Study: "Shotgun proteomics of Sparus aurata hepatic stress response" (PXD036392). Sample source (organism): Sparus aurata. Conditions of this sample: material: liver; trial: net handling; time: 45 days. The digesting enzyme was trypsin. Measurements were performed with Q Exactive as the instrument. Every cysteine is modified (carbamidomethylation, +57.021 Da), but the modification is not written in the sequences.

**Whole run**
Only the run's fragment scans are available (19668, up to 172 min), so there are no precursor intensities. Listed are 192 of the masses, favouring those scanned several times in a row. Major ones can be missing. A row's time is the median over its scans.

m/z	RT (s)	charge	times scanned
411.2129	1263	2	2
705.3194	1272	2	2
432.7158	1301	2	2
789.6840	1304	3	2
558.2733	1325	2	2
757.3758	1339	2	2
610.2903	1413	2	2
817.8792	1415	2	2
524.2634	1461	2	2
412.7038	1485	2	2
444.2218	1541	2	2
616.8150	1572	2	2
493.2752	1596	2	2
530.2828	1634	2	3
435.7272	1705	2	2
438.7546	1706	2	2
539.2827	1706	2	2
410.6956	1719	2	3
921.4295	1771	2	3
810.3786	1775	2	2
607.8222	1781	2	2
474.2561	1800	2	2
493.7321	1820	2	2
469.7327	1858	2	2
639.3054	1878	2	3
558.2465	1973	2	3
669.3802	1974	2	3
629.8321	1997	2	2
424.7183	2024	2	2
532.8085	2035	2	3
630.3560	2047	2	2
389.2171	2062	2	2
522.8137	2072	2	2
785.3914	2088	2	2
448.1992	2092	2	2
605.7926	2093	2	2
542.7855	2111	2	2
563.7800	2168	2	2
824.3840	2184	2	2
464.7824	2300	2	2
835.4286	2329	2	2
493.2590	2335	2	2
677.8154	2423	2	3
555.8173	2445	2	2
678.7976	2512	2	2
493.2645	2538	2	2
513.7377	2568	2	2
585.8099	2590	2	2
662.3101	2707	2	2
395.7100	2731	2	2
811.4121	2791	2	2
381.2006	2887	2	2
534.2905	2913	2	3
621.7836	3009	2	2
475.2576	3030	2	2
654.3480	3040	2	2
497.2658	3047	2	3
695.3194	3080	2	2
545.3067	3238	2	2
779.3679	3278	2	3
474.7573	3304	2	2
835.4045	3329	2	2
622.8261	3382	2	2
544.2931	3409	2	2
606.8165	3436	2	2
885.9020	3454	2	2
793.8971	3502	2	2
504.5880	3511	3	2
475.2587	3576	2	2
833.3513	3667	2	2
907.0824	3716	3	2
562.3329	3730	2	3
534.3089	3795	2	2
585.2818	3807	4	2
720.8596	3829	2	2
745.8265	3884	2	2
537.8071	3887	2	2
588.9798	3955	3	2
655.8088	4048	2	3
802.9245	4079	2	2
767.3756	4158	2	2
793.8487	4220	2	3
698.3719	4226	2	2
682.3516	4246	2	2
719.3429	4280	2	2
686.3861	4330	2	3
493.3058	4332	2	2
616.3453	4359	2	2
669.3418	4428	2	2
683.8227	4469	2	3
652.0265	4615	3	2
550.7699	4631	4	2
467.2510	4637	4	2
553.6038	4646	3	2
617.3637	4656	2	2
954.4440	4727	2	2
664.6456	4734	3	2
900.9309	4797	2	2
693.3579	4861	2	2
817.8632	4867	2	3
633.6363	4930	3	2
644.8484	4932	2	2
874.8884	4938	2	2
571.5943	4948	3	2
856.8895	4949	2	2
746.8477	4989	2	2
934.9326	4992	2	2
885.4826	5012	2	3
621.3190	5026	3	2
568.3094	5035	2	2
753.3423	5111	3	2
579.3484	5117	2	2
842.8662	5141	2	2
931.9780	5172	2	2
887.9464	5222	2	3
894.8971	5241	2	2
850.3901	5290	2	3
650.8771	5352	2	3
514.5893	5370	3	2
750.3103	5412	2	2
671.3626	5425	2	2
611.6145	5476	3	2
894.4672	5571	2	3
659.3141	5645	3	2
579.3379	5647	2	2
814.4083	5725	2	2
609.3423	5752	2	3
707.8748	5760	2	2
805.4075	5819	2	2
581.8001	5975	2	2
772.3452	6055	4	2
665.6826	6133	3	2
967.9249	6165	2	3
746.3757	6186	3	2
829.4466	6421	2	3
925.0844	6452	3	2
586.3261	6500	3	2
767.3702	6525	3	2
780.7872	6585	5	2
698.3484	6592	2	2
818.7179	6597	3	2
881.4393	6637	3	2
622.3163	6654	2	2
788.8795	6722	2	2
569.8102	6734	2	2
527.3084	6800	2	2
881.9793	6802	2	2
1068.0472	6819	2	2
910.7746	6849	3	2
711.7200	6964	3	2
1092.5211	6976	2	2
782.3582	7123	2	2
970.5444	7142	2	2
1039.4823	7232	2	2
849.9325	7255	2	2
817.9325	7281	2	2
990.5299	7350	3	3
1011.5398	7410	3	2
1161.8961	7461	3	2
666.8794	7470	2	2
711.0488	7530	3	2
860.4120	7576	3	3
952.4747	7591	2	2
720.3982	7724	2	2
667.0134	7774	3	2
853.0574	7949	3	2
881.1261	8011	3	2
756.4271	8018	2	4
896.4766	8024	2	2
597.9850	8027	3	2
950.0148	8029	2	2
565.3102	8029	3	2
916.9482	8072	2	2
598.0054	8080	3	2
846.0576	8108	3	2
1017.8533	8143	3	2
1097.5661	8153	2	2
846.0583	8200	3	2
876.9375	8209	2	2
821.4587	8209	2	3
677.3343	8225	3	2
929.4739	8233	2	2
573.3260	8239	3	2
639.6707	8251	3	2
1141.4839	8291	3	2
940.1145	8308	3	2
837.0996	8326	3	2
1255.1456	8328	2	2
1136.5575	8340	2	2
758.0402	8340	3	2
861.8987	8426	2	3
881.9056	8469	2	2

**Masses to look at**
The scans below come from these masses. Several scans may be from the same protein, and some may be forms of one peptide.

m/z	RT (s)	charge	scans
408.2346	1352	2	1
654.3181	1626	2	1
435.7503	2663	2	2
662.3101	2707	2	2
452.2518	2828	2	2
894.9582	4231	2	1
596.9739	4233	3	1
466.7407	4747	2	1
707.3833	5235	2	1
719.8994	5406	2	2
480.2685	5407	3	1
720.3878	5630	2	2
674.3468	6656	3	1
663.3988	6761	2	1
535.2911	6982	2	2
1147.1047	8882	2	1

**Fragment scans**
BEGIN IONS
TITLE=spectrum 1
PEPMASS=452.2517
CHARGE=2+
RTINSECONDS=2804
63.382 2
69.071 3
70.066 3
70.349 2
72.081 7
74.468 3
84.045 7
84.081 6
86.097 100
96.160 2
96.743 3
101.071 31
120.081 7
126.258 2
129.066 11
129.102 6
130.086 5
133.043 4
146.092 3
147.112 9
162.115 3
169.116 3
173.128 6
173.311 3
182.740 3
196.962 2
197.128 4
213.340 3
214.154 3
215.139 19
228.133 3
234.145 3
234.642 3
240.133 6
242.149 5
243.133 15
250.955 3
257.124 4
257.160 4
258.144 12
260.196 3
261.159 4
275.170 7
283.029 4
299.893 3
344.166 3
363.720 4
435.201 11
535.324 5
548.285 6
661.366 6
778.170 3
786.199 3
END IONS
Annotated peaks:
84.045 imm(E-H2O)
84.081 imm(K-NH3)
86.097 imm(L/I)
101.071 imm(Q)
129.102 y1-H2O
130.086 y1-NH3
133.043 imm(C(cam))
147.112 y1
215.139 a2
243.133 b2
257.160 y2-H2O
258.144 y2-NH3
275.170 y2
435.201 y3
548.285 y4
661.366 y5
Peptide matches:
- IELLCQK (confident)
From: Serine hydroxymethyltransferase (SHMT2, A0A671VP96)

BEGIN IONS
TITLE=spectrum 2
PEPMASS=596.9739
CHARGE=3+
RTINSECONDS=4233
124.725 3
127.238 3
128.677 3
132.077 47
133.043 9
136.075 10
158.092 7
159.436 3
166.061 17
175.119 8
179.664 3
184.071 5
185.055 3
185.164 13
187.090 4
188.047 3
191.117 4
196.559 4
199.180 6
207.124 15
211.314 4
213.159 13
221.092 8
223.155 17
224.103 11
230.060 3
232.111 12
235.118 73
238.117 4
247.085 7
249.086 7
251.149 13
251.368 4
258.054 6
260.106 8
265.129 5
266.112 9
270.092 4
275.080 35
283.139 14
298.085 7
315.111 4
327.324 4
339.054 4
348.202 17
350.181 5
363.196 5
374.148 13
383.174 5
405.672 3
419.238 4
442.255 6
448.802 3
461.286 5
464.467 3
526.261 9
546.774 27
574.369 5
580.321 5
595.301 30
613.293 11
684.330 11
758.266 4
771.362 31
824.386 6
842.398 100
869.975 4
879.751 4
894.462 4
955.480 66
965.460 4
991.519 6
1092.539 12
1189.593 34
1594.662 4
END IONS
Annotated peaks:
133.043 imm(C(cam))
136.075 imm(Y)
158.092 y1-NH3
175.119 y1
185.164 VI-CO internal
207.124 PH-CO internal
213.159 VI internal
223.155 HI-CO internal
232.111 CV-CO internal
235.118 PH internal
247.085 a2
251.149 HI internal
258.054 b2-NH3
260.106 CV internal
275.080 b2
348.202 LPH internal
363.196 y3
374.148 b3
419.238 PHIA internal
461.286 ILPH internal
526.261 y4
546.774 y10^2
595.301 y11^2
613.293 y5
684.330 y6
771.362 y7
824.386 y8-H2O
842.398 y8
955.480 y9
1092.539 y10
1189.593 y11
Peptide matches:
- NCVILPHIASASYSTR (confident)
From: Glyoxylate reductase/hydroxypyruvate reductase (grhprb, A0A671UIE2)

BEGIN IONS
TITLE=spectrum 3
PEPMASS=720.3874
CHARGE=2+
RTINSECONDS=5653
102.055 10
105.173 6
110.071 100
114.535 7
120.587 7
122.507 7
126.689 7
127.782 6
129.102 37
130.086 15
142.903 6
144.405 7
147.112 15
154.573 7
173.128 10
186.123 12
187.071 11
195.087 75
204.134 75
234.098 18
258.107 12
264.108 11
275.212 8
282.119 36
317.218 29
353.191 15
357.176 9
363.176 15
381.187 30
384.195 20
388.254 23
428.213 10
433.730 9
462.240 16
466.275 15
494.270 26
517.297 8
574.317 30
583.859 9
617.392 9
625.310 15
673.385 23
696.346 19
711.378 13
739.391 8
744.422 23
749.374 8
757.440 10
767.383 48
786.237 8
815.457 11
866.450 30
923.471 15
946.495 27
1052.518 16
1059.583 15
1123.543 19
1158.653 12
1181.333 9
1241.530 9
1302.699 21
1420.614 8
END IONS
Annotated peaks:
102.055 imm(E)
110.071 imm(H)
129.102 y1-H2O
130.086 y1-NH3
147.112 y1
186.123 y2-H2O
187.071 GE internal
195.087 b2
204.134 y2
258.107 GEA internal
264.108 b3-H2O
282.119 b3
317.218 y3
353.191 a4
357.176 AVGE internal
363.176 b4-H2O
381.187 b4
384.195 b8^2
388.254 y4
433.730 b9^2
462.240 b10^2
466.275 a5
494.270 b5
517.297 y5
574.317 y6
625.310 b6
673.385 y7
696.346 b7
711.378 p-H2O^2
739.391 a8
744.422 y8
749.374 b8-H2O
767.383 b8
815.457 y9
866.450 b9
923.471 b10
946.495 y10
1052.518 b11
1059.583 y11
1123.543 b12
1158.653 y12
1302.699 y14
Peptide matches:
- HGSVIMAAVGEAIGK (confident)
From: Alpha-2 globin (Q19LH2)

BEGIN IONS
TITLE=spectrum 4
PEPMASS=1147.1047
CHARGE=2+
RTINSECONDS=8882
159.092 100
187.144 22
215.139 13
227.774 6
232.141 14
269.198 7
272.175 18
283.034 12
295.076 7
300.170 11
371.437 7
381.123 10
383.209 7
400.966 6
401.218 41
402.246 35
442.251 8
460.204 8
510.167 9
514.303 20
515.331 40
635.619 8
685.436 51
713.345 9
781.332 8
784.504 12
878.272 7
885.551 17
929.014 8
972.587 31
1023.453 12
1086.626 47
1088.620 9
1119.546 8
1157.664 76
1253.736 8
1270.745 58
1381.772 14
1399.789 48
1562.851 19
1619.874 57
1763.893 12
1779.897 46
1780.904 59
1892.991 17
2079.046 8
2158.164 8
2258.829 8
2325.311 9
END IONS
Annotated peaks:
159.092 imm(W)
187.144 a2
215.139 b2
232.141 y2
272.175 LW-CO internal
300.170 LW internal
381.123 CGY internal
383.209 b3-H2O
401.218 b3
402.246 y4
460.204 WLC internal
510.167 CGYE internal
514.303 b4
515.331 y5
685.436 y7
713.345 b6-H2O
784.504 y8
885.551 y9
972.587 y10
1023.453 b8
1086.626 y11
1157.664 y12
1270.745 y13
1381.772 y14-H2O
1399.789 y14
1562.851 y15
1619.874 y16
1779.897 y17
1780.904 y17 M+1
1892.991 y18
Peptide matches:
- TLWLCGYELANSTVGILGLGR (confident)
From: Glyoxylate reductase/hydroxypyruvate reductase (grhprb, A0A671UIE2)

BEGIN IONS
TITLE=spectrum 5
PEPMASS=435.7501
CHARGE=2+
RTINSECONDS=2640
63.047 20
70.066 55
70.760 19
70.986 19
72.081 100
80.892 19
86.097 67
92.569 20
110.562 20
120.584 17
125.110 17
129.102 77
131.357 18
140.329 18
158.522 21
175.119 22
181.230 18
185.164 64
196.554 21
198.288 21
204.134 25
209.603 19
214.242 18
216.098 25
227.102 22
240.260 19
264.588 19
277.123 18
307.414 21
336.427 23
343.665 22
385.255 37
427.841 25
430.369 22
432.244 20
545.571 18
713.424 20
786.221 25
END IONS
Annotated peaks: -
Peptide matches: no confident match

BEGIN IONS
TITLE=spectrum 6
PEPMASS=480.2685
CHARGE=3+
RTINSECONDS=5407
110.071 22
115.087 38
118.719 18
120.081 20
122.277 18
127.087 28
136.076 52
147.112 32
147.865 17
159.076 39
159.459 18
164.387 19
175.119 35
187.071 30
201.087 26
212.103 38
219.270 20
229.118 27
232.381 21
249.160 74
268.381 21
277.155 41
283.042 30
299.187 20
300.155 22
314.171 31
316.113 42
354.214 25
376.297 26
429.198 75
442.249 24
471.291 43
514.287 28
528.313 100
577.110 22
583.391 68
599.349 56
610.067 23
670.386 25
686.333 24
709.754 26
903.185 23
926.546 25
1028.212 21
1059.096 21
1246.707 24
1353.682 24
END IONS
Annotated peaks:
147.112 y1
229.118 b2
300.155 b3
314.171 AEL internal
316.113 DAE internal
429.198 b4
471.291 y4
528.313 y5
599.349 y6
670.386 y7
Peptide matches:
- IDAELLNAAGPNLK (confident)
From: Glyoxylate reductase/hydroxypyruvate reductase (grhprb, A0A671UIE2)

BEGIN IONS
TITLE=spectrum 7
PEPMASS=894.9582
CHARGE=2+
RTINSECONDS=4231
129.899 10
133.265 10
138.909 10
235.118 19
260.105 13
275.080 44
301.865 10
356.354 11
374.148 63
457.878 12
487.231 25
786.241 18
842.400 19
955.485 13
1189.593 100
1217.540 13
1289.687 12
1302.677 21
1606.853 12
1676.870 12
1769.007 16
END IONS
The same neutral mass as scan 2, at another charge and at about the same time. The peaks in common include that scan's b2, b3, y8, y9 and y11.
Annotated peaks:
235.118 PH internal
260.105 CV internal
275.080 b2
374.148 b3
487.231 b4
842.400 y8
955.485 y9
1189.593 y11
1302.677 y12
Peptide matches:
- NCVILPHIASASYSTR (fairly confident)
From: Glyoxylate reductase/hydroxypyruvate reductase (grhprb, A0A671UIE2)

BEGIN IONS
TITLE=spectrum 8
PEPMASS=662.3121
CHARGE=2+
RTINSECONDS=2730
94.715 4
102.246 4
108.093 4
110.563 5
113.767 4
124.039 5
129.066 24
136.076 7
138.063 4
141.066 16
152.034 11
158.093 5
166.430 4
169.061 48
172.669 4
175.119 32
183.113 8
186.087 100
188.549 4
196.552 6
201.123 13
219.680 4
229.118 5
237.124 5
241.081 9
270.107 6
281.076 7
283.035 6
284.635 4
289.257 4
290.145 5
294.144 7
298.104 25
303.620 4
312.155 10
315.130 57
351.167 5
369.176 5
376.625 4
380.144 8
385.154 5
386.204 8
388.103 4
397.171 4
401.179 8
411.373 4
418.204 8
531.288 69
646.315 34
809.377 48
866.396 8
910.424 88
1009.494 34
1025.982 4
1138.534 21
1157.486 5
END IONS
Annotated peaks:
136.076 imm(Y)
158.093 a2
169.061 b2-NH3
175.119 y1
183.113 VT-H2O internal
186.087 b2
201.123 VT internal
229.118 EV internal
290.145 y2
298.104 b3-NH3
315.130 b3
380.144 TYD internal
397.171 b4-NH3
401.179 y3-NH3
418.204 y3
531.288 y4
646.315 y5
809.377 y6
910.424 y7
1009.494 y8
1138.534 y9
Peptide matches:
- GQEVTYDLQDR (confident)
From: Serine hydroxymethyltransferase (SHMT2, A0A671VP96)

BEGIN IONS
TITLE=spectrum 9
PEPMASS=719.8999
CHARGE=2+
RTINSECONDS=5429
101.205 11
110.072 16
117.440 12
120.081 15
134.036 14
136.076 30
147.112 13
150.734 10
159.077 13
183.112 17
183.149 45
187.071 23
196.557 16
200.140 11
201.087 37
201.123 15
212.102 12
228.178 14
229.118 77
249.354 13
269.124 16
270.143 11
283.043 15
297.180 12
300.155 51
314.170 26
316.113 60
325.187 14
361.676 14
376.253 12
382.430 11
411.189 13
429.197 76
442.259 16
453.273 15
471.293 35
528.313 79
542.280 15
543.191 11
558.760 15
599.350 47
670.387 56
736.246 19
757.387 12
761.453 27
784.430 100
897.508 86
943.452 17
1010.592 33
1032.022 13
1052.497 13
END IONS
The same neutral mass as scan 6, at another charge and at about the same time. Shared peaks include that scan's b2, b3, b4, y1, y4, y5, y6 and y7.
Annotated peaks:
147.112 y1
159.077 DA-CO internal
187.071 DA internal
201.087 AE internal
201.123 a2
212.102 PN internal
229.118 b2
269.124 GPN internal
300.155 b3
314.170 AEL internal
316.113 DAE internal
325.187 PNL internal
411.189 b4-H2O
429.197 b4
471.293 y4
528.313 y5
542.280 b5
599.350 y6
670.387 y7
784.430 y8
897.508 y9
1010.592 y10
Peptide matches:
- IDAELLNAAGPNLK (confident)
From: Glyoxylate reductase/hydroxypyruvate reductase (grhprb, A0A671UIE2)

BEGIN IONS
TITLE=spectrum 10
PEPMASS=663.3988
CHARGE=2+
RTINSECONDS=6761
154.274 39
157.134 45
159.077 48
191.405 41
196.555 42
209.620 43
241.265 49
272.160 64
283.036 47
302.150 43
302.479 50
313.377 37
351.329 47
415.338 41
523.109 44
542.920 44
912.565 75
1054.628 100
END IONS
Annotated peaks:
159.077 b2
272.160 b3
912.565 y8
1054.628 y10
Peptide matches:
- SALAANNLLLGLR (leaning)
From: Glyoxylate reductase/hydroxypyruvate reductase (grhprb, A0A671UIE2), if the peptide is right

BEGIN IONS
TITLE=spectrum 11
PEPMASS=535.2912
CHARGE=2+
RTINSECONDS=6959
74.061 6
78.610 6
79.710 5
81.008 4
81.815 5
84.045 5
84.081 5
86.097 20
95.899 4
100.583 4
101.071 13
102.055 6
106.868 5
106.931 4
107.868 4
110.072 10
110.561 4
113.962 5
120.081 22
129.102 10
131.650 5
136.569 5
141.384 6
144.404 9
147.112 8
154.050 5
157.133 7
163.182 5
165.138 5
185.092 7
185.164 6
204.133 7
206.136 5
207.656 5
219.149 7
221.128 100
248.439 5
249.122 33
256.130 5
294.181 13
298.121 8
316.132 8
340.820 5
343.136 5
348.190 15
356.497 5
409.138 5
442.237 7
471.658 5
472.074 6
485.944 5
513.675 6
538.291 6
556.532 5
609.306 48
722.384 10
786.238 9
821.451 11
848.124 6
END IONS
Annotated peaks:
74.061 a1
84.081 imm(K-NH3)
86.097 imm(L/I)
120.081 imm(F)
129.102 y1-H2O
147.112 y1
185.092 PS internal
221.128 a2
249.122 b2
294.181 y2
298.121 PSM-H2O internal
316.132 PSM internal
348.190 b3
609.306 y5
722.384 y6
821.451 y7
Peptide matches:
- TFVIPSMFK (confident)
From: Cytoplasmic aconitate hydratase (ACO1, A0A671UBD4)

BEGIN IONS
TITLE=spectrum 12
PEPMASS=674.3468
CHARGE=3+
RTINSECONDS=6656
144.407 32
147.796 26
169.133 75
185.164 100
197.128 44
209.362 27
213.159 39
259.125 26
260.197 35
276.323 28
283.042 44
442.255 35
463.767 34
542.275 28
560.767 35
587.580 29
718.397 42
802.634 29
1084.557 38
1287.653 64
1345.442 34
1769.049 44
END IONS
Annotated peaks:
185.164 a2
213.159 b2
260.197 y2
718.397 y6
1287.653 y11
Peptide matches:
- VLSTM[Oxidation]SVGFDHLSLEELK (tentative)
From: Glyoxylate reductase/hydroxypyruvate reductase (grhprb, A0A671UIE2), if the peptide is right

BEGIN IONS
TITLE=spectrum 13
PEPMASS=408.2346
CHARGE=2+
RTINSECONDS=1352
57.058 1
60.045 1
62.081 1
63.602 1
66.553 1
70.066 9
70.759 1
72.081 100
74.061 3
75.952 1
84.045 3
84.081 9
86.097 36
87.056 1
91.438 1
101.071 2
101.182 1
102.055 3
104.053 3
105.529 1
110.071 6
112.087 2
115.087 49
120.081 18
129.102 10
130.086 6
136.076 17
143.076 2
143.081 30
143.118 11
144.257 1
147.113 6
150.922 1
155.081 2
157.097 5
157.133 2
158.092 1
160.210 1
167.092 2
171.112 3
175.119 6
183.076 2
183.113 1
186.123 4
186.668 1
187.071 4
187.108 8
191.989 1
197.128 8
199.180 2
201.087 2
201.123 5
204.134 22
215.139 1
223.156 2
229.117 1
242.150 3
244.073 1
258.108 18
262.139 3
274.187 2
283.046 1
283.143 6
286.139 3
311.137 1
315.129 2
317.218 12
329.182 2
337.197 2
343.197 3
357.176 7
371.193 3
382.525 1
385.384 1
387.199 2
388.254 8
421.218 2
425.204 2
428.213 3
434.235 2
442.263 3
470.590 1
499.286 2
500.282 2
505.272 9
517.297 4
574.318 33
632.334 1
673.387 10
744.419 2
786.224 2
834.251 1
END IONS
Compared with scan 3, this peptide measures about 624.31 Da lighter. The peaks in common include that scan's y1, y2, y3, y4, y5, y6, y7 and y8. Moved by the same mass: that scan's b8 to 143.081 (b2 here), b9 to 242.150 (b3 here), b11 to 428.213 (b5 here).
Annotated peaks:
72.081 imm(V)
84.045 imm(E-H2O)
84.081 imm(K-NH3)
86.097 imm(L/I)
102.055 imm(E)
115.087 a2
129.102 y1-H2O
130.086 y1-NH3
143.081 b2
143.118 AV-CO internal
147.113 y1
157.097 VG internal
171.112 AV internal
183.076 EA-H2O internal
186.123 y2-H2O
187.071 GE internal
187.108 y2-NH3
201.087 EA internal
204.134 y2
242.150 b3
258.108 GEA internal
286.139 VGE internal
317.218 y3
337.197 y7^2
357.176 AVGE internal
371.193 GEAI internal
388.254 y4
428.213 b5
499.286 y5-H2O
517.297 y5
574.318 y6
673.387 y7
744.419 y8
Peptide matches:
- AAVGEAIGK (confident)
From: Alpha-2 globin (Q19LH2)

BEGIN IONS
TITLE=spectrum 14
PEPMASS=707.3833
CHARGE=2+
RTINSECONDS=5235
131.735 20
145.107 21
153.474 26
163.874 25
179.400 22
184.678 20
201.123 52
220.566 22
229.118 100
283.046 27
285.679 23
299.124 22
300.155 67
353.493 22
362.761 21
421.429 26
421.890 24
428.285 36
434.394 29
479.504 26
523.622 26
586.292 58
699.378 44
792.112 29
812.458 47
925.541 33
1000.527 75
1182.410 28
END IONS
Annotated peaks:
201.123 a2
229.118 b2
699.378 b6
812.458 b7
925.541 b8
Peptide matches:
- DLKVENILLNDQ (tentative)
From: BMP2 inducible kinase (BMP2K, A0A671XHY5), if the peptide is right

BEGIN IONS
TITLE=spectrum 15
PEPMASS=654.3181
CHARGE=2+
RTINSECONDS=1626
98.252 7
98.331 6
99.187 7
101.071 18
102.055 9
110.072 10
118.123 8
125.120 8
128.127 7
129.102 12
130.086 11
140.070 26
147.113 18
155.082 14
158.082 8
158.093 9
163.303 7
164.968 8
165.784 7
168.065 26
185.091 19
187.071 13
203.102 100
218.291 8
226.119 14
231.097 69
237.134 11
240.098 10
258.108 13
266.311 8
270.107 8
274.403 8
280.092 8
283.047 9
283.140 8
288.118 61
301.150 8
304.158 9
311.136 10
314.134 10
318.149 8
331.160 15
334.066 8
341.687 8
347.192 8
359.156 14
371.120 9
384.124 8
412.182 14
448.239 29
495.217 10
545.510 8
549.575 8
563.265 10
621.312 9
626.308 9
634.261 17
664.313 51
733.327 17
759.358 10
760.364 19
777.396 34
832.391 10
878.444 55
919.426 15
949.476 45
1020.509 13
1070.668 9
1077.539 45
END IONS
Annotated peaks:
102.055 imm(E)
129.102 y1-H2O
130.086 y1-NH3
147.113 y1
187.071 EG internal
203.102 a2
231.097 b2
240.098 EGA-H2O internal
258.108 EGA internal
270.107 b3-H2O
288.118 b3
301.150 GAAT internal
331.160 a4
347.192 y3
359.156 b4
412.182 b5-H2O
448.239 y4
563.265 y5
626.308 b7-H2O
664.313 y6
760.364 y7-NH3
777.396 y7
878.444 y8
949.476 y9
1077.539 y11
Peptide matches:
- TEGAATITDTAEK (confident)
From: Vitellogenin domain-containing protein (pum2, A0A671W5P2)
Probable co-eluting peptide: SDGESVVCDSPR (2+, m/z 654.28): y5 634.261, y6 733.327, y7 832.391, y8 919.426

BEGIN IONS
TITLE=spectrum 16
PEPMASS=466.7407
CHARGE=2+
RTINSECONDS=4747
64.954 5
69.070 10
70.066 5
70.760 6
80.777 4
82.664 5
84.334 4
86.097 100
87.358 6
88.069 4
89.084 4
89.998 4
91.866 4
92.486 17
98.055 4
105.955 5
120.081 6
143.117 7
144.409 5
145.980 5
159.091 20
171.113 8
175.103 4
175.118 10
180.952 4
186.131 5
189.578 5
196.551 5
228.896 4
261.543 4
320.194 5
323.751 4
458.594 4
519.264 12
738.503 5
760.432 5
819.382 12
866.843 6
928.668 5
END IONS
Annotated peaks:
86.097 imm(L/I)
143.117 a2
159.091 imm(W)
171.113 b2
175.118 y1
519.264 y4
819.382 y7
Peptide matches:
- IGGWGTWR (tentative)
From: Glyoxylate reductase/hydroxypyruvate reductase (grhprb, A0A671UIE2), if the peptide is right

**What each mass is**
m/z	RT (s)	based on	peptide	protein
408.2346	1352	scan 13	AAVGEAIGK	Alpha-2 globin (Q19LH2)
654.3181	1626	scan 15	TEGAATITDTAEK	pum2
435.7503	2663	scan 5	unknown	-
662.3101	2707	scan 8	GQEVTYDLQDR	SHMT2
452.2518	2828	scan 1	IELLCQK	SHMT2
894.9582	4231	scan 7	NCVILPHIASASYSTR	grhprb
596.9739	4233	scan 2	NCVILPHIASASYSTR	grhprb
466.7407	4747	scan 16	IGGWGTWR (uncertain)	grhprb, if the peptide is right
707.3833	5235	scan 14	DLKVENILLNDQ (uncertain)	BMP2K, if the peptide is right
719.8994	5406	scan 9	IDAELLNAAGPNLK	grhprb
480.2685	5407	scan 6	IDAELLNAAGPNLK	grhprb
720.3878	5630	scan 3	HGSVIMAAVGEAIGK	Alpha-2 globin (Q19LH2)
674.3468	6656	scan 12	VLSTM[Oxidation]SVGFDHLSLEELK (uncertain)	grhprb, if the peptide is right
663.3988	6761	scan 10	SALAANNLLLGLR (uncertain)	grhprb, if the peptide is right
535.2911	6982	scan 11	TFVIPSMFK	ACO1
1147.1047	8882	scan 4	TLWLCGYELANSTVGILGLGR	grhprb

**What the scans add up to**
- Scans 1 and 8: 2 peptides of Serine hydroxymethyltransferase (SHMT2, A0A671VP96). These scans cover residues 162-168 and 350-360 of its 550 residues.
- Scans 2, 4, 6, 7 and 9: 3 peptides of Glyoxylate reductase/hydroxypyruvate reductase (grhprb, A0A671UIE2). These scans cover residues 94-107, 181-201 and 325-340 of its 366 residues. Scans 10, 12 and 16 may belong here too.
- Scans 3 and 13: 2 peptides of Alpha-2 globin (Q19LH2). These scans cover residues 60-74 of its 143 residues.